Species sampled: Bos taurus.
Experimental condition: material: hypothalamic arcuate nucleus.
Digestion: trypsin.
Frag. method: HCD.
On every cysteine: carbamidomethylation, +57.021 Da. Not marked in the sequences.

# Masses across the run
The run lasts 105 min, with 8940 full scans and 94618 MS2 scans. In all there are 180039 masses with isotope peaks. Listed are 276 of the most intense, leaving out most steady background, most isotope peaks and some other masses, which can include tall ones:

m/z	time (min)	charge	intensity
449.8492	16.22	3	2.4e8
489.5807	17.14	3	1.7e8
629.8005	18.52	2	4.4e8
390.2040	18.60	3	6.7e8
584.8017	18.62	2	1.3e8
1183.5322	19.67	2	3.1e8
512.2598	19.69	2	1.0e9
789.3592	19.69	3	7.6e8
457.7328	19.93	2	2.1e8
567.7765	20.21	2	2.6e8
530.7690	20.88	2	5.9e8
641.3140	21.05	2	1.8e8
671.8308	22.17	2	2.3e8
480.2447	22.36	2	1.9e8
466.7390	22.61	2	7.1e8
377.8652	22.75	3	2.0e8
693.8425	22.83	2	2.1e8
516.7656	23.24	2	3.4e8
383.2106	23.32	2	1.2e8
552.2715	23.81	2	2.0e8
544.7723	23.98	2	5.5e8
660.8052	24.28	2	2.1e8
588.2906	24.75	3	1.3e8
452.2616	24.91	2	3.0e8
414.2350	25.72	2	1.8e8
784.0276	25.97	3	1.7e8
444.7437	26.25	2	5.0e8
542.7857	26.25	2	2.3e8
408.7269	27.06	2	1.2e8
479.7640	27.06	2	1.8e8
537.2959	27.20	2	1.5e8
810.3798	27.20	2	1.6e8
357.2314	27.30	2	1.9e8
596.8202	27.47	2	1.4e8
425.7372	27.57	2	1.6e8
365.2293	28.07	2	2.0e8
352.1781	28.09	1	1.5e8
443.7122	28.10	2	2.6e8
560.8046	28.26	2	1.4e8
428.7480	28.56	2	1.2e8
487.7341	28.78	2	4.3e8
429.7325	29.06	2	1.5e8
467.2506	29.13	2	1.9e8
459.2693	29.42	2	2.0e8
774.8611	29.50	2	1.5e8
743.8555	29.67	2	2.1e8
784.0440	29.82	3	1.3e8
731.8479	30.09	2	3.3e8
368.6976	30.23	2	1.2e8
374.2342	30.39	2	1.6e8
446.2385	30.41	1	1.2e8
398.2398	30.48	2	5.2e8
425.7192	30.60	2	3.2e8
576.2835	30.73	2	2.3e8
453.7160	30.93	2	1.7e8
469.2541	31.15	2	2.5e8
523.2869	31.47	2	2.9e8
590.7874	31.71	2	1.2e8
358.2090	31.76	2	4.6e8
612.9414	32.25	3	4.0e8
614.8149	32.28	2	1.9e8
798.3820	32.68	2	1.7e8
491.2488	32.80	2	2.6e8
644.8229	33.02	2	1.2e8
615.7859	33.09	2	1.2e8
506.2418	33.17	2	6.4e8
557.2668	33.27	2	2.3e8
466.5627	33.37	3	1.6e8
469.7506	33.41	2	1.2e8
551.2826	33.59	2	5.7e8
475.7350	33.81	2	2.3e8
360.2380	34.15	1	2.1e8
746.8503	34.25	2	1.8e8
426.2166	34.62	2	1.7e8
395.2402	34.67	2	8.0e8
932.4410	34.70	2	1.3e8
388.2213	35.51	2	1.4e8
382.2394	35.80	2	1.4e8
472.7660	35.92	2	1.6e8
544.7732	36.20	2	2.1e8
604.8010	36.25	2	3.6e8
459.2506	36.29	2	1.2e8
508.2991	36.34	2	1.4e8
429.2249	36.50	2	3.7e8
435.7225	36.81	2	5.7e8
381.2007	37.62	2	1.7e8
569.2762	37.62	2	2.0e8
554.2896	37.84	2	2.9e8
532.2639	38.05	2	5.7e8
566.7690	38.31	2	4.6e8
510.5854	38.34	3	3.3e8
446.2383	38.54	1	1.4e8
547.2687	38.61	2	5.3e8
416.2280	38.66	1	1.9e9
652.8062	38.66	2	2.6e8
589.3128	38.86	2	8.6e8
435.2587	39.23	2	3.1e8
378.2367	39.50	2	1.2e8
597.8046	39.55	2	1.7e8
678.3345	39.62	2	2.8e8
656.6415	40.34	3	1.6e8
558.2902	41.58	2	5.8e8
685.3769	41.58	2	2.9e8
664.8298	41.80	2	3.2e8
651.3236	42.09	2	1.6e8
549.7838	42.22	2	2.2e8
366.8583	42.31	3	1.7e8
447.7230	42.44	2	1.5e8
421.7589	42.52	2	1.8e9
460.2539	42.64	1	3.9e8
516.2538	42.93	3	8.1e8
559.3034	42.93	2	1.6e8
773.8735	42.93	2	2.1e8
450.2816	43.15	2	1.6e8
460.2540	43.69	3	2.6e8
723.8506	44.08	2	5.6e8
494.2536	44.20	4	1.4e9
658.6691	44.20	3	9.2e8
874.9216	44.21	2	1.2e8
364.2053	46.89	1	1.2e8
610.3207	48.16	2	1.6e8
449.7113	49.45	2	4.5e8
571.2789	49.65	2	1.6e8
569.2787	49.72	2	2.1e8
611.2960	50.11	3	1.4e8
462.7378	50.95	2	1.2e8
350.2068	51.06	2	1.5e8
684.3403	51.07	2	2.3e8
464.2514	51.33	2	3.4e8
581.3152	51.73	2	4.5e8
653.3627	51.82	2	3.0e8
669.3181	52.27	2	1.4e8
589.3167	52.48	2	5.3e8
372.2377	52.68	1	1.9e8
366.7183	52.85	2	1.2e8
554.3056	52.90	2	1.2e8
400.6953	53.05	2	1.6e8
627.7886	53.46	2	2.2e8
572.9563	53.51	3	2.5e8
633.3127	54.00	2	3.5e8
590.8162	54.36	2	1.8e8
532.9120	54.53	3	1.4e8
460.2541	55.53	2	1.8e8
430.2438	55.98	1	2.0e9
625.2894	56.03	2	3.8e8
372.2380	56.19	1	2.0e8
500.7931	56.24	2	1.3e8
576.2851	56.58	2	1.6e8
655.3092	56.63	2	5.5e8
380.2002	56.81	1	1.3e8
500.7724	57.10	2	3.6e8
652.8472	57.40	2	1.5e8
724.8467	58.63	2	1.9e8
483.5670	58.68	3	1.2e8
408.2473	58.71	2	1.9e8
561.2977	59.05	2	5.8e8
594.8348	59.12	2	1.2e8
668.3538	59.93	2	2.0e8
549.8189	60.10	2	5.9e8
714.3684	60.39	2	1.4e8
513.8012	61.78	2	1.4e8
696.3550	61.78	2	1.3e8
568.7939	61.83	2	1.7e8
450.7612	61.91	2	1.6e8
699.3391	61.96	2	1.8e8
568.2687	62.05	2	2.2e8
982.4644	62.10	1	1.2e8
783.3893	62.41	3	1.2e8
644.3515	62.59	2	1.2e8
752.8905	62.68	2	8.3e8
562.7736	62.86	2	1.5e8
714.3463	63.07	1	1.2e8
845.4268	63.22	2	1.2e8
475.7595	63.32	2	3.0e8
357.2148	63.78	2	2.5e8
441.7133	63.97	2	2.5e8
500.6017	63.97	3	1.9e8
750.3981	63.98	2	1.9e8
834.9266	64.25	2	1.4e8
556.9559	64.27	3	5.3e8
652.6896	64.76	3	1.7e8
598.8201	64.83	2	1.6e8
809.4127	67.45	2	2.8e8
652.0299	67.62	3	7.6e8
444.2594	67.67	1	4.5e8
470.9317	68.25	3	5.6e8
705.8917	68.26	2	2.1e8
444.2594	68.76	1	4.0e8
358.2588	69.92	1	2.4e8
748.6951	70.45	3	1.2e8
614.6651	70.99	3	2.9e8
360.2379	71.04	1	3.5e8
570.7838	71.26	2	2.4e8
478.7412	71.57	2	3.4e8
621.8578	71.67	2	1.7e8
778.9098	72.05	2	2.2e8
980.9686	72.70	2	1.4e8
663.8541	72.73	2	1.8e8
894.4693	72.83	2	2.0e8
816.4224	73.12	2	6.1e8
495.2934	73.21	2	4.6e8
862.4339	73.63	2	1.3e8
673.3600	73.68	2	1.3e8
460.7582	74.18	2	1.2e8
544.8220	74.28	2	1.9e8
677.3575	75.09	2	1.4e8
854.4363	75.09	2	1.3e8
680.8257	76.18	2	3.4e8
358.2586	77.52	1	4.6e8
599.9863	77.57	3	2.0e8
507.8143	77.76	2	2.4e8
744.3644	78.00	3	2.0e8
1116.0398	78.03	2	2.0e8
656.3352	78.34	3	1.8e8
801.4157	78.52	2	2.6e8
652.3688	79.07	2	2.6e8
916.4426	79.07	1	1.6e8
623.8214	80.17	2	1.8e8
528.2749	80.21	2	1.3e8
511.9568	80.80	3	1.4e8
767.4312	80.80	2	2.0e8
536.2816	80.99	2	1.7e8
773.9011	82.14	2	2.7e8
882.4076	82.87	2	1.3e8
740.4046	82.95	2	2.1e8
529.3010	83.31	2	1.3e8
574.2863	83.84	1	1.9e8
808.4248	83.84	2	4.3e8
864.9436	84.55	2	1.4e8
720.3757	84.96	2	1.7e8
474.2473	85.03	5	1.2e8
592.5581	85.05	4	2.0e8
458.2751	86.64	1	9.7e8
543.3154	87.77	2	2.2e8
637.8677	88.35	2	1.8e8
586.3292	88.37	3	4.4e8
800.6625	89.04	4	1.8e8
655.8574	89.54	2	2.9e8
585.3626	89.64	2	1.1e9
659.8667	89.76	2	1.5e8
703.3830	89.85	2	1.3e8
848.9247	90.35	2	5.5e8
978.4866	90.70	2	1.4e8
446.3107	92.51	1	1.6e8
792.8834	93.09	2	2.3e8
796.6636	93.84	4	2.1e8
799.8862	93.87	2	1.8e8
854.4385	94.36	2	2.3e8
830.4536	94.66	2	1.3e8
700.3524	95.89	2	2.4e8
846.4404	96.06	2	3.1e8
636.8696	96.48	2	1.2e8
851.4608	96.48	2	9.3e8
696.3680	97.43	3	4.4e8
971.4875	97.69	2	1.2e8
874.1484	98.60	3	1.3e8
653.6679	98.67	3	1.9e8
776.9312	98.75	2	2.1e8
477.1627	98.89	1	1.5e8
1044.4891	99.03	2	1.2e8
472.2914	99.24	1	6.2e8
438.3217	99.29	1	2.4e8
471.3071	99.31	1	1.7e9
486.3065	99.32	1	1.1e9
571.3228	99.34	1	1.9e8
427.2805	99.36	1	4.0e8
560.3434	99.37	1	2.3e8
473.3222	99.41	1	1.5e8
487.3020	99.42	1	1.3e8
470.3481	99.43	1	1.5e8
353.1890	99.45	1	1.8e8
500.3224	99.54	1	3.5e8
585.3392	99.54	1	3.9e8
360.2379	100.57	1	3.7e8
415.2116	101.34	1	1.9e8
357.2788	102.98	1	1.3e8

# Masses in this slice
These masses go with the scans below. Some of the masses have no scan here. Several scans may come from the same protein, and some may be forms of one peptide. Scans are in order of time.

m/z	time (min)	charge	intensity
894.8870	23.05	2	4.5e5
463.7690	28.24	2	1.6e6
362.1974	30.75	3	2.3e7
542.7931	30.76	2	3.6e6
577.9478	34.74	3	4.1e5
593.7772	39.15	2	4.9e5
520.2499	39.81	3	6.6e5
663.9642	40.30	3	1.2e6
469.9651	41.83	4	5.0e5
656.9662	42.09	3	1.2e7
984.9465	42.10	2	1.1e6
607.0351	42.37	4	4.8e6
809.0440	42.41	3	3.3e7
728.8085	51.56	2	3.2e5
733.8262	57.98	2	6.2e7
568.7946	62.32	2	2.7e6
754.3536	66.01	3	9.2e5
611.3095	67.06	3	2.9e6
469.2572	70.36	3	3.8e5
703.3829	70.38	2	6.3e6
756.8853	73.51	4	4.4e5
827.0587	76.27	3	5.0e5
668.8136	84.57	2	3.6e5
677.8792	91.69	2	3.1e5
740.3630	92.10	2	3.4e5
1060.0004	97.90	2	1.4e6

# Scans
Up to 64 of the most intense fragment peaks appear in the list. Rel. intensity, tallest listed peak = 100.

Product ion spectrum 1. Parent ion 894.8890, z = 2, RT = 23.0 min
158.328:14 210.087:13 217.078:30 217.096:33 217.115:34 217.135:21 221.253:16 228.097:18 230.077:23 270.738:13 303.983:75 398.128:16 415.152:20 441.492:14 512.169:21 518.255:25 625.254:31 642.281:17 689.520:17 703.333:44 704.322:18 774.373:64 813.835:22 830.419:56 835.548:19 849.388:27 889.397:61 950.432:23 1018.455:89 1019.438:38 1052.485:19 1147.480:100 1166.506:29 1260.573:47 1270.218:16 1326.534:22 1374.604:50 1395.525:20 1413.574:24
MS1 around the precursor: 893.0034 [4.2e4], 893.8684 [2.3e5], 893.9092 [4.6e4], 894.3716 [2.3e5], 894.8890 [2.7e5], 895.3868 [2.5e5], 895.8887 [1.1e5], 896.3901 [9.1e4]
Best hit: NN(deam)GQNLEEDAGQNEQK
Estimated confidence: high
Fragment matches: y10 at 1147.480, y7 at 774.373, y8 at 889.397, y12 at 1374.604, y11 at 1260.573, y6 at 703.333, b6-NH3 at 625.254, y4 at 518.255, b2 at 230.077, b5-NH3 at 512.169, b4 at 415.152, b6 at 642.281, b4-NH3 at 398.128

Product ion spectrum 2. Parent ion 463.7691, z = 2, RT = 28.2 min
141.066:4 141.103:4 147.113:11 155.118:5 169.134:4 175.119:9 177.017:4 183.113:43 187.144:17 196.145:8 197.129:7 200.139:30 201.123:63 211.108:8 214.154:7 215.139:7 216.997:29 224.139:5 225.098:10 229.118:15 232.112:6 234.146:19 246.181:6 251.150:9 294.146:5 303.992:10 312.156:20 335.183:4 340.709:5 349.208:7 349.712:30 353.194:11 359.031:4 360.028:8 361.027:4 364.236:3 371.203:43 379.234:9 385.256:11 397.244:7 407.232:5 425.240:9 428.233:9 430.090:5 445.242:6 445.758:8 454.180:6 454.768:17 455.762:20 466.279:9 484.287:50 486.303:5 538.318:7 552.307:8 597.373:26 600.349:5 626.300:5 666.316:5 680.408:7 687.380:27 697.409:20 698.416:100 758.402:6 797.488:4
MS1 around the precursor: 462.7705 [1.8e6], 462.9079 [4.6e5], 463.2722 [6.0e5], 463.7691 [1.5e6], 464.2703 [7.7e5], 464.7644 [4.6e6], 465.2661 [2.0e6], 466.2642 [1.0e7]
Best hit: EVTLIHSK
Estimated confidence: very high
Fragment matches: y6 at 698.416, a2 at 201.123, y4 at 484.287, y3 at 371.203, y6^2+ at 349.712, y5 at 597.373, b3-H2O at 312.156, y2 at 234.146, int. TL-CO at 187.144, p-H2O^2+ at 454.768, b2 at 229.118, y1 at 147.113, y3-H2O at 353.194, int. HS at 225.098, int. IH at 251.150, y4-H2O at 466.279, b4-H2O at 425.240, b2-H2O at 211.108, y6-H2O at 680.408, b5-H2O at 538.318, int. TL-H2O at 197.129, int. TL at 215.139, y6-H2O^2+ at 340.709, y7 at 797.488, int. LIH at 364.236
Likely co-fragmented peptide: QISNTPLR [z=2] - y1 at 175.119, y3 at 385.256, y4 at 486.303, y5 at 600.349, y6 at 687.380

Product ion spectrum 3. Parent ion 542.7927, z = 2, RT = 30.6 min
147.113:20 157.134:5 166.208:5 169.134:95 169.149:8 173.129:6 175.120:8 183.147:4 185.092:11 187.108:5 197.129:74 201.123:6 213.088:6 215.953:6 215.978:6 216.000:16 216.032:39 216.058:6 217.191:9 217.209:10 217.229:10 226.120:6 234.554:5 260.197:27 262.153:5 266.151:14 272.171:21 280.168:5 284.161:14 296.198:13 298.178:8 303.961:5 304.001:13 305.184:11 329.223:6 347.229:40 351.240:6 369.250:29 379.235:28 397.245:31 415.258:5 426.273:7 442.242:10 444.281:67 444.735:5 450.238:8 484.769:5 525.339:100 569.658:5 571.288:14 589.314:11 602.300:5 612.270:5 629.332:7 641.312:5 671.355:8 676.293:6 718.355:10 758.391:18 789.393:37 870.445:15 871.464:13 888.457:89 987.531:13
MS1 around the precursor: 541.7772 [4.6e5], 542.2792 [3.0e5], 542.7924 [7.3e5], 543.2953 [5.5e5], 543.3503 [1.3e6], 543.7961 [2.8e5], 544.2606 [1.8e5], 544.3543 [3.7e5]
Best hit: PVVAEFHGTK
Estimated confidence: very high
Fragment matches: a2 at 169.134, y8 at 888.457, b2 at 197.129, y7 at 789.393, y1 at 147.113, y8-H2O at 870.445, y9 at 987.531, b3 at 296.198, y5 at 589.314, y3 at 305.184, y6 at 718.355, y4 at 442.242, y8^2+ at 444.735

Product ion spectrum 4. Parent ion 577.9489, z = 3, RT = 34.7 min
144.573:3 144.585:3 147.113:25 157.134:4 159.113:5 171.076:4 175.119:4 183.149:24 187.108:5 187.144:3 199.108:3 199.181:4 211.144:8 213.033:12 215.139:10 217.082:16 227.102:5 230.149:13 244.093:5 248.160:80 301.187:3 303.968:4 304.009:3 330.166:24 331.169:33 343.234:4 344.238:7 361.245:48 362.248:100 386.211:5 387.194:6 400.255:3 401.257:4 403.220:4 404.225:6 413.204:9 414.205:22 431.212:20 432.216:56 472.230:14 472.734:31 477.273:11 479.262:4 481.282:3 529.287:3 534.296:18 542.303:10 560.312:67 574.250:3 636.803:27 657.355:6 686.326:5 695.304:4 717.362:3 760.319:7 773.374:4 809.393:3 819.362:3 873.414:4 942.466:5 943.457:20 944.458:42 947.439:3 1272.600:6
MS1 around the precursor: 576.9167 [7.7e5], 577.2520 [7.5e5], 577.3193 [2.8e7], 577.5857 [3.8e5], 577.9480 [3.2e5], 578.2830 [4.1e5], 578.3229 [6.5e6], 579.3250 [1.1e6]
Best hit: VSSSVPEVQEQYSHR
Estimated confidence: high
Fragment matches: y10^2+ at 636.803, y10 at 1272.600, b7 at 686.326, a2 at 159.113, b2 at 187.108, y1 at 175.119, y13^2+ at 773.374, y7 at 947.439, y6 at 819.362

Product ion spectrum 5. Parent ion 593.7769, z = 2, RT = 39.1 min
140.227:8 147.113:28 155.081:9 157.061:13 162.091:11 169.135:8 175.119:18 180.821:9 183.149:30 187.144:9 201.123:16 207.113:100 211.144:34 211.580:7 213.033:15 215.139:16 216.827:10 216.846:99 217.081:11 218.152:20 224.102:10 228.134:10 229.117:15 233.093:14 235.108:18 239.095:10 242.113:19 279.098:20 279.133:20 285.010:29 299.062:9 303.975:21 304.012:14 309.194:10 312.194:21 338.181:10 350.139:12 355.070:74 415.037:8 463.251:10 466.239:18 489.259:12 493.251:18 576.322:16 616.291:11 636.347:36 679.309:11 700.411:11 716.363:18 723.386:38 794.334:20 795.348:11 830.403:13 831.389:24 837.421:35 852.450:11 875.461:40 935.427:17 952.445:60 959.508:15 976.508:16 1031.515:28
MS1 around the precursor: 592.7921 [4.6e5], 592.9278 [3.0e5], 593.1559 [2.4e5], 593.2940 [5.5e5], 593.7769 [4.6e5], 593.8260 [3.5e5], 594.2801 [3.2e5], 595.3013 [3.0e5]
Best hit: SFDNSGIQYR
Estimated confidence: very high
Fragment matches: a2 at 207.113, y8 at 952.445, y6 at 723.386, y5 at 636.347, y7 at 837.421, y1 at 175.119, b2 at 235.108, y3 at 466.239, y8-NH3 at 935.427, b3 at 350.139, y2 at 338.181

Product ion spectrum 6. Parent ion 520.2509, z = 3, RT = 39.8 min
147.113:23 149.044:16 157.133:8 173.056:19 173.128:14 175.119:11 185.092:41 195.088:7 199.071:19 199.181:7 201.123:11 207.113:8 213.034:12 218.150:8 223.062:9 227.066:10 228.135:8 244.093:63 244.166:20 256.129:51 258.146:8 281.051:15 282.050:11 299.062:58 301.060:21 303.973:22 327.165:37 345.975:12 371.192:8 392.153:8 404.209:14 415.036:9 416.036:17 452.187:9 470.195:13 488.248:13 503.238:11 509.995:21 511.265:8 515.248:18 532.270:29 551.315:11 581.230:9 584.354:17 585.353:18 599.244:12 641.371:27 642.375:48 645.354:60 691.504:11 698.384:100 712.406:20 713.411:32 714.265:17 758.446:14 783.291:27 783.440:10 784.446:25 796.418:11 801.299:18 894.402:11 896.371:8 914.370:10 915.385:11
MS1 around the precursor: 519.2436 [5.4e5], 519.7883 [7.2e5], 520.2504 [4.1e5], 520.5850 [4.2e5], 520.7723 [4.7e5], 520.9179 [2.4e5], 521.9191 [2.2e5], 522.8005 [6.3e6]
Best hit: HGTSSEDSLLQDAAK
Estimated confidence: very high
Fragment matches: y6 at 645.354, y5 at 532.270, b8-H2O at 783.291, y1 at 147.113, y5-NH3 at 515.248, b8 at 801.299, b7 at 714.265, y4 at 404.209, y7 at 758.446, b5 at 470.195, b6 at 599.244, y2-NH3 at 201.123, b9 at 914.370, b5-H2O at 452.187, b6-H2O at 581.230, y2 at 218.150, b8-H2O^2+ at 392.153, b9-H2O at 896.371, b2 at 195.088

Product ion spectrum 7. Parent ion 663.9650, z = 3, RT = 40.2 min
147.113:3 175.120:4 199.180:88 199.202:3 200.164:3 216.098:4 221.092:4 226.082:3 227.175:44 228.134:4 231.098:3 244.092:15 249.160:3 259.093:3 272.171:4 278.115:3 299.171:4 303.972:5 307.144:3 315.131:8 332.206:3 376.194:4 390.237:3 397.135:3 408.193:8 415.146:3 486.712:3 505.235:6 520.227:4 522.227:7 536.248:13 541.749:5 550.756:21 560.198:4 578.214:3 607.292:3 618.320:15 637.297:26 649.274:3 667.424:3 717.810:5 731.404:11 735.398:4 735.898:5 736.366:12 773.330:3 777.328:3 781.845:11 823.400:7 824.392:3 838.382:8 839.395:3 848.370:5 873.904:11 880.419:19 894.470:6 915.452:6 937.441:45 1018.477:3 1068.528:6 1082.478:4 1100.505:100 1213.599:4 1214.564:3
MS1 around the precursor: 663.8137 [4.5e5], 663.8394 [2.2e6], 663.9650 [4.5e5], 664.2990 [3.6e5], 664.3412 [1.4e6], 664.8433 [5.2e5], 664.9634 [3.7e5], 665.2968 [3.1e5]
Best hit: NEAIQAAHDAVAQEGQCR plus a sodium ion in place of a proton (+21.982 Da), site not determined
Estimated confidence: high
Fragment matches: b2 at 244.092, y14^2+ at 781.845, y16^2+ at 873.904, y15^2+ at 838.382, b3 at 315.131, b10^2+ at 522.227, y7 at 848.370, y13^2+ at 717.810, a2 at 216.098, y4 at 520.227, y1 at 175.120, b2-H2O at 226.082, y14-NH3^2+ at 773.330, y9 at 1018.477, y6 at 777.328, b12^2+ at 607.292, y5 at 649.274, b9^2+ at 486.712

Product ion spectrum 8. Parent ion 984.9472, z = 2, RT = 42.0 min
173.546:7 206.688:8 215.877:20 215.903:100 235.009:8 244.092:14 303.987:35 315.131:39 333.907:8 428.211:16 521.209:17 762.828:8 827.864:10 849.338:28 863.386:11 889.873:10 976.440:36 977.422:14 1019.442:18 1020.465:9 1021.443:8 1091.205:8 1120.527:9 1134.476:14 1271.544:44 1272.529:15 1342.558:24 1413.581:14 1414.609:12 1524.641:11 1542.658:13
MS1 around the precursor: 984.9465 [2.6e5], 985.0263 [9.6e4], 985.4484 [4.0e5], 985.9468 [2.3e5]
Best hit: NEAIQAAHDAVAQEGQ(deam)CR
Estimated confidence: high
Fragment matches: y11 at 1271.544, b3 at 315.131, p-NH3^2+ at 976.440, y7 at 849.338, y12 at 1342.558, y9 at 1019.442, y4 at 521.209, b4 at 428.211, y13 at 1413.581, b2 at 244.092, y10 at 1134.476, y16^2+ at 863.386, y14-NH3 at 1524.641, y15^2+ at 827.864, b11 at 1120.527, y14-NH3^2+ at 762.828, b10 at 1021.443

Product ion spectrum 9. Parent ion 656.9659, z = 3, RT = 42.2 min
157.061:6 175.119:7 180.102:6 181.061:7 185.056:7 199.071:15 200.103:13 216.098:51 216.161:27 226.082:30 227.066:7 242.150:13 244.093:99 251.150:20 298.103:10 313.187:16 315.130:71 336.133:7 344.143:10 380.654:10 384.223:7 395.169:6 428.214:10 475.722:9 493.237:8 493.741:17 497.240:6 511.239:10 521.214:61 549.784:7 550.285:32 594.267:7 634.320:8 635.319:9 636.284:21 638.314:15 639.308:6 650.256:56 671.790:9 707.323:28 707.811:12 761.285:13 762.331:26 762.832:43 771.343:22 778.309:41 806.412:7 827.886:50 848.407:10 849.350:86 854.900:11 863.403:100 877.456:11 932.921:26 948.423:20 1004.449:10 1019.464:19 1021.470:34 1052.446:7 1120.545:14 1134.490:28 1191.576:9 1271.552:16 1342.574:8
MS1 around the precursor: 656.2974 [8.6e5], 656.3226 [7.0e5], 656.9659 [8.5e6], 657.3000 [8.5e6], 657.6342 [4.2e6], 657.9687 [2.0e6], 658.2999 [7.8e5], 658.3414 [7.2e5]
The same neutral mass as scan 8, in a different charge state and at about the same time. Recurring here: that scan's b11, y4, y7, y9, y10, y11, y12 and y16^2+.
Best hit: NEAIQAAHDAVAQEGQ(deam)CR
Estimated confidence: high
Fragment matches: y16^2+ at 863.403, b2 at 244.093, y7 at 849.350, b3 at 315.130, y4 at 521.214, y5 at 650.256, a2 at 216.098, y15^2+ at 827.886, y14-NH3^2+ at 762.832, y6 at 778.309, b10 at 1021.470, b2-H2O at 226.082, y10 at 1134.490, y13^2+ at 707.323, y14-H2O^2+ at 762.331, y14^2+ at 771.343, y11^2+ at 636.284, y8 at 948.423, y9 at 1019.464, y11 at 1271.552, int. AIQ at 313.187, b11 at 1120.545, int. QA at 200.103, int. IQ at 242.150, y6-NH3 at 761.285, y16-NH3^2+ at 854.900, b10-NH3 at 1004.449, b3-NH3 at 298.103, b10^2+ at 511.239, y6-H2O^2+ at 380.654, b4 at 428.214, b12 at 1191.576, y12^2+ at 671.790, b9^2+ at 475.722, y12 at 1342.574, int. AIQA at 384.223, y1 at 175.119, b2-NH3 at 227.066, int. AAHD at 395.169

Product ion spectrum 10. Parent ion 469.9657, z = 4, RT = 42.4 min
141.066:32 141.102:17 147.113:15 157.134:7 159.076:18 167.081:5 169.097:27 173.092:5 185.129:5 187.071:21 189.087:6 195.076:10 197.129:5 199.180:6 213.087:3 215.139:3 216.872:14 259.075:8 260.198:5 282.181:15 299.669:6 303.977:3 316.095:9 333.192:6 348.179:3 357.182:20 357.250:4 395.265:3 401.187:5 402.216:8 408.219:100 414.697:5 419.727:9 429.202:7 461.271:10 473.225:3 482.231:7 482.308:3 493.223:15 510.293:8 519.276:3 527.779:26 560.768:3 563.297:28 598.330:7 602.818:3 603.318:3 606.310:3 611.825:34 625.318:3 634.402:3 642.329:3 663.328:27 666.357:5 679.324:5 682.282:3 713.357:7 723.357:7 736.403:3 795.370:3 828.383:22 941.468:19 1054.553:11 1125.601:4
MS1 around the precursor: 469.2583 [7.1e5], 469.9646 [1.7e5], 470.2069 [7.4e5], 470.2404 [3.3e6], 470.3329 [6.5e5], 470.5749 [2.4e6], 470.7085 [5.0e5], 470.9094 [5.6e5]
Best hit: unknown

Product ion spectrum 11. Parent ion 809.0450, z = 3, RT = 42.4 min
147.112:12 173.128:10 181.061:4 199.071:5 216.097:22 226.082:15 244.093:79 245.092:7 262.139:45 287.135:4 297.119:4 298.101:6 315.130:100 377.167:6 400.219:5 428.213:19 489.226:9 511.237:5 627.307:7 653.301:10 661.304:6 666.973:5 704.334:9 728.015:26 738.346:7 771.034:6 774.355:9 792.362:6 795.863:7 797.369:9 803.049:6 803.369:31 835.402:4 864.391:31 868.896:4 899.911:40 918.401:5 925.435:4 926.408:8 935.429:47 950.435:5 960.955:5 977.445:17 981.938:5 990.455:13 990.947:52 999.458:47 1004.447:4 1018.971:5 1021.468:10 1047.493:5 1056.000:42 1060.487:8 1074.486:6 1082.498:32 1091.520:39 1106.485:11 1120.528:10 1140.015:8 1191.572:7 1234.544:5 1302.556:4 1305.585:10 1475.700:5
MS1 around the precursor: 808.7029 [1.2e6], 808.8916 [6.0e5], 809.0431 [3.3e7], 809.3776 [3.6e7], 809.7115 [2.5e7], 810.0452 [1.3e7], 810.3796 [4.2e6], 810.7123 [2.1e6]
Compared with scan 7, this peptide measures about 435.24 Da heavier. Recurring here: that scan's b2 and b3. Shifted by that mass, divided by the ion's charge: that scan's y13^2+ to 935.429 (y17^2+ here), y14^2+ to 999.458 (y18^2+ here), y15^2+ to 1056.000 (y19^2+ here), y16^2+ to 1091.520 (y20^2+ here).
Best hit: NEAIQAAHDAVAQEGQCRVDDK
Estimated confidence: very high
Fragment matches: b3 at 315.130, b2 at 244.093, y18-NH3^2+ at 990.947, y17^2+ at 935.429, y18^2+ at 999.458, y2 at 262.139, y19^2+ at 1056.000, y16^2+ at 899.911, y20^2+ at 1091.520, b20^2+ at 1082.498, y15^2+ at 864.391, p-NH3^3+ at 803.369, y20^3+ at 728.015, a2 at 216.097, b4 at 428.213, y8 at 977.445, b2-H2O at 226.082, y18-H2O^2+ at 990.455, y1 at 147.112, y9 at 1106.485, b10 at 1021.468, b11 at 1120.528, y11 at 1305.585, y11^2+ at 653.301, y19^3+ at 704.334, y8^2+ at 489.226, y6-H2O at 774.355, b21^2+ at 1140.015, b6 at 627.307, y14^2+ at 795.863, y13^2+ at 738.346, b12 at 1191.572, y21^3+ at 771.034, b3-NH3 at 298.101, y6 at 792.362, y3 at 377.167, b10^2+ at 511.237, b9 at 950.435, y10 at 1234.544, a4 at 400.219, y19-NH3^2+ at 1047.493, y13 at 1475.700, a3 at 287.135, b8 at 835.402, b10-NH3 at 1004.447, b3-H2O at 297.119

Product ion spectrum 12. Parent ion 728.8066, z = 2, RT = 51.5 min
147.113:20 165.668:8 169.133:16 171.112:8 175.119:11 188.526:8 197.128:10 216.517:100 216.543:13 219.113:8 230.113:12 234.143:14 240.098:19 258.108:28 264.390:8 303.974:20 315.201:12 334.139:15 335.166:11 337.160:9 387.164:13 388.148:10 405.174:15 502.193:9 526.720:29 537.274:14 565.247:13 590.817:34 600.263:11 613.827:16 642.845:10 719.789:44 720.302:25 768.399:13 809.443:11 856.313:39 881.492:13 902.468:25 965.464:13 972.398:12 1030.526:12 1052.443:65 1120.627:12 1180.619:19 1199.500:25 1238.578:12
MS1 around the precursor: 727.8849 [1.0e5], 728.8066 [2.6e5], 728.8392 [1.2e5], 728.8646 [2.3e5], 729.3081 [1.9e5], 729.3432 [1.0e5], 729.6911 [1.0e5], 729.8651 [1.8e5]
Best hit: QEFPVCMDSESK
Estimated confidence: very high
Fragment matches: y9 at 1052.443, p-H2O^2+ at 719.789, y7 at 856.313, y9^2+ at 526.720, b2 at 258.108, y10 at 1199.500, p-NH3^2+ at 720.302, y1 at 147.113, b2-H2O at 240.098, int. PV-CO at 169.133, b3 at 405.174, y2 at 234.143, b3-H2O at 387.164, y5 at 565.247, a2 at 230.113, y10^2+ at 600.263, b3-NH3 at 388.148, int. PV at 197.128

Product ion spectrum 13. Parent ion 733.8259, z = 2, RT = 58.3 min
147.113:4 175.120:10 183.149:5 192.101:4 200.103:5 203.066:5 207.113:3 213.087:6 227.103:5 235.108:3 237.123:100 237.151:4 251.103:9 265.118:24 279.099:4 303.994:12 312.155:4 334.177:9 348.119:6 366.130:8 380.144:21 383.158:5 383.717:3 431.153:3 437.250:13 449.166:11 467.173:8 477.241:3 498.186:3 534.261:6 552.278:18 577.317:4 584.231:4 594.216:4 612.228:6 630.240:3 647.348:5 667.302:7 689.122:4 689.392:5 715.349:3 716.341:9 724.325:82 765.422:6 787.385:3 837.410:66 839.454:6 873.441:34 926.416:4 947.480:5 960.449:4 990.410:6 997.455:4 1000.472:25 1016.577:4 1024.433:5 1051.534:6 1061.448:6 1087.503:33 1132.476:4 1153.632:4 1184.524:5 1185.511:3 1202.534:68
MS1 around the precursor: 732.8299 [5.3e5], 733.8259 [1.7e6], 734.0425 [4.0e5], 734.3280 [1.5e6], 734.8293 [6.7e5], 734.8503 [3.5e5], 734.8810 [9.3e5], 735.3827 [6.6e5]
Best hit: TYDSYLGDDYVR
Estimated confidence: very high
Fragment matches: a2 at 237.123, y6 at 724.325, y10 at 1202.534, y7 at 837.410, y9 at 1087.503, y8 at 1000.472, b2 at 265.118, b3 at 380.144, y4 at 552.278, y3 at 437.250, b4-H2O at 449.166, y1 at 175.120, int. SY at 251.103, int. YLG at 334.177, b4 at 467.173, int. YDS at 366.130, y5 at 667.302, int. YDS-H2O at 348.119, b5-H2O at 612.228, y4-H2O at 534.261, int. DS at 203.066, y10-H2O at 1184.524, int. YD at 279.099, y10-NH3 at 1185.511, b5 at 630.240

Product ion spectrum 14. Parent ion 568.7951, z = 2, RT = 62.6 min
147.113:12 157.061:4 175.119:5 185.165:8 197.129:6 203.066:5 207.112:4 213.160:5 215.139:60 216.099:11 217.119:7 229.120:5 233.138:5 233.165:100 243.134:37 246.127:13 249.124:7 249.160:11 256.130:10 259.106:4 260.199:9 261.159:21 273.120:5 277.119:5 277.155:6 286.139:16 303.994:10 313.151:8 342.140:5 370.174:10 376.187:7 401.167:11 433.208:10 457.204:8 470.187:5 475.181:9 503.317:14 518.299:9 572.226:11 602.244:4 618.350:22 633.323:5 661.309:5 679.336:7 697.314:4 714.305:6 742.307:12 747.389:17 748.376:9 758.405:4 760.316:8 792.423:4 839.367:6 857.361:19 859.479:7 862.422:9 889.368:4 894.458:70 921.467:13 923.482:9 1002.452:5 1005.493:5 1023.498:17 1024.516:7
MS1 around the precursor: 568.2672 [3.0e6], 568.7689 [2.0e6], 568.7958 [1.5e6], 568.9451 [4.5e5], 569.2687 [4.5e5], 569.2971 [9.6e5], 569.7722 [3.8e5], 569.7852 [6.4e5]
Best hit: LEFEDGSVLK
Estimated confidence: very high
Fragment matches: y8 at 894.458, a2 at 215.139, b2 at 243.134, y6 at 618.350, y7 at 747.389, y9 at 1023.498, y5 at 503.317, y1 at 147.113, y2 at 260.199, b7-H2O at 760.316, y9-H2O at 1005.493

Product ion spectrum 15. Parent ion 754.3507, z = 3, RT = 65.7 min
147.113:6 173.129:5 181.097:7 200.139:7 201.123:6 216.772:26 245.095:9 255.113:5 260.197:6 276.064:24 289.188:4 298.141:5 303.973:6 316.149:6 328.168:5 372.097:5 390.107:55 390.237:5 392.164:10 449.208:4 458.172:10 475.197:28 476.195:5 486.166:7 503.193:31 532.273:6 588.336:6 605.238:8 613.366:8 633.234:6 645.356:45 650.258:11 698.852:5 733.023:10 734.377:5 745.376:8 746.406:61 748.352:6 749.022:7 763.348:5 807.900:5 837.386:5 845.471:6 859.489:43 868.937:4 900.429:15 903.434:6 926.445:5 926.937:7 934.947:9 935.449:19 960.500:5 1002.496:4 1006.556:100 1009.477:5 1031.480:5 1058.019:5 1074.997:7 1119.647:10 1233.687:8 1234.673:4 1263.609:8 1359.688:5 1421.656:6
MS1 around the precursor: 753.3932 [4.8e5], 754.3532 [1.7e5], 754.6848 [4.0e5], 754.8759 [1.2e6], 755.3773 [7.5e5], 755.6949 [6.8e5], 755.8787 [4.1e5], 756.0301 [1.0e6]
Against scan 6, the neutral mass is about 702.30 Da heavier. The peaks in common include scan 6's y1, y5 and y6.
Best hit: M(ox)PFPVN(deam)HGTSSEDSLLQDAAK
Estimated confidence: moderate
Runners-up: MP(ox)FPVN(deam)HGTSSEDSLLQDAAK, very low
Same sequence; the site is what is uncertain.
Fragment matches, assuming the first: y6 at 645.356, y18^2+ at 935.449, b3 at 392.164, p-CH4SO^3+ at 733.023, b2 at 245.095, y12 at 1263.609, b2-CH4SO at 181.097, y18-NH3^2+ at 926.937, y2-H2O at 200.139, y2-NH3 at 201.123, y1 at 147.113, int. DSL at 316.149, p-H2O^3+ at 748.352, y8 at 845.471, y5 at 532.273, y9 at 960.500, y16^2+ at 837.386, int. DSL-H2O at 298.141, y18-H2O^2+ at 926.445, b3-CH4SO at 328.168, y3 at 289.188

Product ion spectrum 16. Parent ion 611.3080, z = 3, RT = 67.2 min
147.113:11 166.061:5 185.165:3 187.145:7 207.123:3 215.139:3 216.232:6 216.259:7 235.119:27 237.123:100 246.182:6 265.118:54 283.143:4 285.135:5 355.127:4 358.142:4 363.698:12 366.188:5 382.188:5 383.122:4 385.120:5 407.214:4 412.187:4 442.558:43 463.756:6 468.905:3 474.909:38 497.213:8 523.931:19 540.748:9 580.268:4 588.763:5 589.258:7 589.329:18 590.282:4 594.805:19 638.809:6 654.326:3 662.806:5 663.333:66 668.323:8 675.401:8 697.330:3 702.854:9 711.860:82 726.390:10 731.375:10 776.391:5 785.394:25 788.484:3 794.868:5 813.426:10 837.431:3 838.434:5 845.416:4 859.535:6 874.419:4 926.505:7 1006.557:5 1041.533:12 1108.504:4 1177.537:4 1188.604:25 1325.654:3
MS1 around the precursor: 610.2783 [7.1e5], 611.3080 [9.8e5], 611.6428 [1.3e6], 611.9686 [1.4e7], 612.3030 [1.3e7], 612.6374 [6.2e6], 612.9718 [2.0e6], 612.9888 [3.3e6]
Best hit: MQLKPM(ox)EINPEMLNK
Estimated confidence: moderate
Runners-up: M(ox)QLKPMEINPEMLNK, very low
Same sequence; the site is what is uncertain.
Fragment matches, assuming the first: y1 at 147.113, y6 at 731.375, y6^2+ at 366.188, b7 at 874.419, y7 at 845.416

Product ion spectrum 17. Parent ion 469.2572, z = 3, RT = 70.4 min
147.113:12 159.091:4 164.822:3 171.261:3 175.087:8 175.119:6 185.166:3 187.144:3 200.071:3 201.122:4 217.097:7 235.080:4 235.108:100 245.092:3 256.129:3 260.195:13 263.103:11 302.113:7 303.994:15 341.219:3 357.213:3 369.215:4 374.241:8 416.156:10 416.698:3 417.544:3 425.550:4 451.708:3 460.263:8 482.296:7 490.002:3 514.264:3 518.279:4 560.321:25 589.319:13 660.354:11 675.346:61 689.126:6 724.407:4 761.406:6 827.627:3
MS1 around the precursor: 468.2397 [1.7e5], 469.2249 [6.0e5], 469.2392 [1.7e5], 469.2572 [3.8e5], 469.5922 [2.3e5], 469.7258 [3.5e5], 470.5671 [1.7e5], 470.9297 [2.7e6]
Best hit: LPGTIYTAAEEIK
Estimated confidence: very high
Fragment matches: y2 at 260.195, y5 at 589.319, y1 at 147.113, y6 at 660.354, b5 at 482.296, y7 at 761.406, b4 at 369.215, y4 at 518.279, a4 at 341.219

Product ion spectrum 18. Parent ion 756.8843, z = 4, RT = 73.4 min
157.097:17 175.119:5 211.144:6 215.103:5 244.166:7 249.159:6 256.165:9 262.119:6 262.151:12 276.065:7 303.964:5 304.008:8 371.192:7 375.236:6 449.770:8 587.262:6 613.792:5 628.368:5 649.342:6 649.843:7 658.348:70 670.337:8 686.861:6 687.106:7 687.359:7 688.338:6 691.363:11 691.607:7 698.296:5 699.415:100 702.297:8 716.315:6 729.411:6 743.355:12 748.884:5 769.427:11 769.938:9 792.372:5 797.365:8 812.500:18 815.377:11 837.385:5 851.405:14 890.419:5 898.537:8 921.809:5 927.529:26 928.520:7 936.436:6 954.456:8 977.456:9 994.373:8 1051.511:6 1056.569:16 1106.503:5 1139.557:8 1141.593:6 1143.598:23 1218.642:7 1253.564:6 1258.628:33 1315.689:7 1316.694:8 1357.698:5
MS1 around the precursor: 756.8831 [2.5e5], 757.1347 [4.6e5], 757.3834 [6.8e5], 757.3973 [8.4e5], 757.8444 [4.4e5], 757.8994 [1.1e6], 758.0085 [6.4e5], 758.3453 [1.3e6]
Best hit: FDPYEHEALFHTPVEGKEPGTVALVNK
Estimated confidence: low
Fragment matches: b23^3+ at 851.405, y15^2+ at 769.427, y25^4+ at 691.363, y9 at 898.537, y9^2+ at 449.770

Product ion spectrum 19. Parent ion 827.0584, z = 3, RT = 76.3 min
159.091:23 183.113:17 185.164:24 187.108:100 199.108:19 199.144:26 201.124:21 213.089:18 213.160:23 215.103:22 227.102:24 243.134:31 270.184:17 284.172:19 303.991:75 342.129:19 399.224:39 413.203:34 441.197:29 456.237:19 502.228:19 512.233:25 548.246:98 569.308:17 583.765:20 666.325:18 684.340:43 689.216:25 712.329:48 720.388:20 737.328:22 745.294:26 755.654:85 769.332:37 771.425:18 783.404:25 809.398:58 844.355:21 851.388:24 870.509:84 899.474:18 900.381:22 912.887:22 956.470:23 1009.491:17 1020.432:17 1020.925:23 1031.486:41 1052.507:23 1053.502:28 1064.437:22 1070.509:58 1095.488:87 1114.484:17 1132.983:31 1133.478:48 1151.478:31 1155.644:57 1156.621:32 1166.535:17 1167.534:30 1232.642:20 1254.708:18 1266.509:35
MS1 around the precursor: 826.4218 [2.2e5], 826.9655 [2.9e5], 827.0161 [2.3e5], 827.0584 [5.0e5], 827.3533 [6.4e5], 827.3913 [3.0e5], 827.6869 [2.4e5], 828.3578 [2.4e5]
Best hit: LPVGTDPEFNLEAPM(ox)CTNTEVK selected as M+1
Estimated confidence: moderate
Runners-up: LPVGTDPEFNLEAP(ox)MCTNTEVK selected as M+1, very low
Same sequence; the site is what is uncertain.
Fragment matches, assuming the first: y9^2+ at 548.246, y9 at 1095.488, b10 at 1070.509, b8 at 809.398, y9-CH4SO at 1031.486, y10 M+1 at 1167.534, b10-NH3 at 1053.502, y7 at 851.388, b9 at 956.470, b10-H2O at 1052.507, y10^2+ at 583.765, int. DPE at 342.129, y10 at 1166.535

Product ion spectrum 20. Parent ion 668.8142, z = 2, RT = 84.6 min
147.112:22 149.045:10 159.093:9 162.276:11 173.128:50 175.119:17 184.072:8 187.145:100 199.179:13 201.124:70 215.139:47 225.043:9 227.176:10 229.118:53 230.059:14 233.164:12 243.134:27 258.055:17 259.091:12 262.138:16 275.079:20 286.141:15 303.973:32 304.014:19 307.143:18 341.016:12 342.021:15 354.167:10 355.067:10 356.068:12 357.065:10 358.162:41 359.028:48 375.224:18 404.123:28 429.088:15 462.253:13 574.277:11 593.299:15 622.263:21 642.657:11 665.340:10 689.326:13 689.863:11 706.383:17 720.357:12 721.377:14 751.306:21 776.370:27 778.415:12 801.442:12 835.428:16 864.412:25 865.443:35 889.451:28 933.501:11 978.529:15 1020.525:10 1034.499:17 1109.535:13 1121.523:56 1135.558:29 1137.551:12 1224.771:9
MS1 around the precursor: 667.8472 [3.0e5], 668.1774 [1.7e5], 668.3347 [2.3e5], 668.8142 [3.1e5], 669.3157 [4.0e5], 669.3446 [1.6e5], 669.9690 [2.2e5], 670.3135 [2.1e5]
Best hit: unidentified
Some peaks fit a peptide that may have been co-isolated: EELEELMSDIK [z=2] - y1 at 147.112, b2 at 259.091, y3 at 375.224, y4 at 462.253, y5 at 593.299, y6 at 706.383, y7 at 835.428

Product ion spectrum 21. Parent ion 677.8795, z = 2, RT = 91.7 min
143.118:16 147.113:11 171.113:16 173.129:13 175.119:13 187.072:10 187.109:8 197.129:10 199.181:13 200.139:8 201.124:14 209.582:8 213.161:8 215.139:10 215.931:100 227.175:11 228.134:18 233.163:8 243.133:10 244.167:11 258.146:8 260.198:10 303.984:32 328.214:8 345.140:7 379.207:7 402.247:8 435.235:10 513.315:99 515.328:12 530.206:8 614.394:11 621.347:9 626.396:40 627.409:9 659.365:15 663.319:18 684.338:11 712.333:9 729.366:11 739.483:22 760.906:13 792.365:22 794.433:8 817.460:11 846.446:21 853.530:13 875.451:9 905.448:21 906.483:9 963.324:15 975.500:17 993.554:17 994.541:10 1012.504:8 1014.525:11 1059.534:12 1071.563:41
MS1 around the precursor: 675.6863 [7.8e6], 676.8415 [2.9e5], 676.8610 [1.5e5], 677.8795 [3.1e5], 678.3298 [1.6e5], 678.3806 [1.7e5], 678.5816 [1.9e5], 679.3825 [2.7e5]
Best hit: GLLGCN(deam)IIPLQR
Estimated confidence: moderate
Fragment matches: y4 at 513.315, y9 at 1071.563, y5 at 626.396, y6 at 739.483, b2 at 171.113, a2 at 143.118, y1 at 175.119, b7 at 729.366, b7-NH3 at 712.333

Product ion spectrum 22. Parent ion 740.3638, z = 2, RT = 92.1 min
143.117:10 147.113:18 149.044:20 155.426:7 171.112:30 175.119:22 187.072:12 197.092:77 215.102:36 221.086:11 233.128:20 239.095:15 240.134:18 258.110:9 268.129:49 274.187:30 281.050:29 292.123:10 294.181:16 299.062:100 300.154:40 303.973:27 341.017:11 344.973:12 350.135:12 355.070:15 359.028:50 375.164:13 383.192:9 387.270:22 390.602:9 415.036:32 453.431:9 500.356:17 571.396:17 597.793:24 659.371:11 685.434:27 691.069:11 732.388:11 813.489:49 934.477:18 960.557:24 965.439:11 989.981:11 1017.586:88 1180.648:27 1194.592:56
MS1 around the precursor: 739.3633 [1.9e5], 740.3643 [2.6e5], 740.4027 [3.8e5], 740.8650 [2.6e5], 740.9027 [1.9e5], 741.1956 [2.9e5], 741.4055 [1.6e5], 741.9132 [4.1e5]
Best hit: (ac)-ATAPYNYSYIFK
Estimated confidence: moderate
Fragment matches: b2-H2O at 197.092, y9 at 1194.592, b3-H2O at 268.129, b2 at 215.102, y9^2+ at 597.793, y1 at 147.113, y7 at 934.477, y2 at 294.181, int. PYN at 375.164, b4 at 383.192
Likely co-fragmented peptide: LGEYGFQNALIVR [z=2] - b2 at 171.112, y1 at 175.119, y2 at 274.187, b3 at 300.154, y3 at 387.270, y4 at 500.356, y5 at 571.396, y6 at 685.434, y7 at 813.489, y8 at 960.557, y9 at 1017.586, y10 at 1180.648

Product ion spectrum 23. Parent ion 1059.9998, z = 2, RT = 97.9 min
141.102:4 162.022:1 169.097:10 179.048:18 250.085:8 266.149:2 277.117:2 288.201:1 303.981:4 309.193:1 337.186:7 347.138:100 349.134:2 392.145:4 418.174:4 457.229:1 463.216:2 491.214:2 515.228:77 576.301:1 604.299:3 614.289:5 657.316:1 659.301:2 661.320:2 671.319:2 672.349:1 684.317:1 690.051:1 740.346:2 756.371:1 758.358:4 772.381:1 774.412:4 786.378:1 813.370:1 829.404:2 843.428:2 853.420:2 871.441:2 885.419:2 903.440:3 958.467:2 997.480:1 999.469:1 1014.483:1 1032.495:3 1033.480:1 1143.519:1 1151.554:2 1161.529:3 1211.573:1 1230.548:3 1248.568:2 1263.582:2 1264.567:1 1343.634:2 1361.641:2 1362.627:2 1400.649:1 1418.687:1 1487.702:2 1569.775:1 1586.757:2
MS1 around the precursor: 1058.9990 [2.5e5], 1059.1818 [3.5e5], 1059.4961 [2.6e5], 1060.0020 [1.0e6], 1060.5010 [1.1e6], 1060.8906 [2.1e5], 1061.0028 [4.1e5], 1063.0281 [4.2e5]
Best hit: FEDVLGLEEESLGSVPAPAC
Estimated confidence: very high
Fragment matches: y3 at 347.138, y5 at 515.228, y1 at 179.048, int. PA at 169.097, y2 at 250.085, int. PAPA at 337.186, y6 at 614.289, y8 at 758.358, y4 at 418.174, int. PA-CO at 141.102, b3 at 392.145, b7 at 774.412, b8 at 903.440, b11-H2O at 1230.548, b10 at 1161.529, b5 at 604.299, b9 at 1032.495, b11 at 1248.568, b6 at 661.320, b12-H2O at 1343.634, y9 at 871.441, b4 at 491.214, a4 at 463.216, int. PAP at 266.149, y10 at 958.467, b2 at 277.117, y8-H2O at 740.346, y9-H2O at 853.420, b12 at 1361.641, b15-H2O at 1586.757, b14-H2O at 1487.702, a5 at 576.301, b9-H2O at 1014.483, b13-H2O at 1400.649, b10-H2O at 1143.519, int. EDVL at 457.229, b13 at 1418.687

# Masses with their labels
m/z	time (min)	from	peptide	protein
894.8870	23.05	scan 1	NN(deam)GQNLEEDAGQNEQK	GRPEL1
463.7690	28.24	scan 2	EVTLIHSK	AIFM2
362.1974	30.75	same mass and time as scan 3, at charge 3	PVVAEFHGTK	TF
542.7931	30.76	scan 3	PVVAEFHGTK	TF
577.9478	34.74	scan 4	VSSSVPEVQEQYSHR	INF2
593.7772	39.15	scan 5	SFDNSGIQYR	GABRB3
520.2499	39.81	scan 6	HGTSSEDSLLQDAAK	UCHL1
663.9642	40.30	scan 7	NEAIQAAHDAVAQEGQCR, carrying a sodium ion in place of a proton (+21.982 Da) at an undetermined site	UCHL1
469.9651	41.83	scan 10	unknown	-
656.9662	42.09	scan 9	NEAIQAAHDAVAQEGQ(deam)CR	UCHL1
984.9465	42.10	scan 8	NEAIQAAHDAVAQEGQ(deam)CR	UCHL1
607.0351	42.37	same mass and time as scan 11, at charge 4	NEAIQAAHDAVAQEGQCRVDDK	UCHL1
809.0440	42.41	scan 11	NEAIQAAHDAVAQEGQCRVDDK	UCHL1
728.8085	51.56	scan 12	QEFPVCMDSESK	FAM120B
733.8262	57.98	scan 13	TYDSYLGDDYVR	TF
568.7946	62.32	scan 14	LEFEDGSVLK	UCHL1
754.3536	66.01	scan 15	M(ox)PFPVN(deam)HGTSSEDSLLQDAAK (site uncertain)	UCHL1
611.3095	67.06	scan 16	MQLKPM(ox)EINPEMLNK (site uncertain)	UCHL1
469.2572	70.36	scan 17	LPGTIYTAAEEIK	HSDL2
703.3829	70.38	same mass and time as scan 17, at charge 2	LPGTIYTAAEEIK	HSDL2
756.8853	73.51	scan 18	FDPYEHEALFHTPVEGKEPGTVALVNK (uncertain)	GRPEL1, if the peptide is right
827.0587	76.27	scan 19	LPVGTDPEFNLEAPM(ox)CTNTEVK selected as M+1 (uncertain)	FAM120B, if the peptide is right
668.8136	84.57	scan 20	unknown	-
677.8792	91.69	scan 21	GLLGCN(deam)IIPLQR (uncertain)	PSMD9, if the peptide is right
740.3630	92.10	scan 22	(ac)-ATAPYNYSYIFK (uncertain)	RAB14, if the peptide is right
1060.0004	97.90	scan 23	FEDVLGLEEESLGSVPAPAC	UCHL1

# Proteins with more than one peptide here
- Scans 3 and 13: 2 peptides of Serotransferrin (TF, Q29443). These scans cover residues 97-106 and 671-682 of its 704 residues.
- Scans 6, 7, 8, 9, 11, 14, 15, 16 and 23: 7 peptides of Ubiquitin carboxyl-terminal hydrolase isozyme L1 (UCHL1, P23356). These scans cover residues 1-15, 28-47, 135-144, 165-186 and 208-228 of its 252 residues.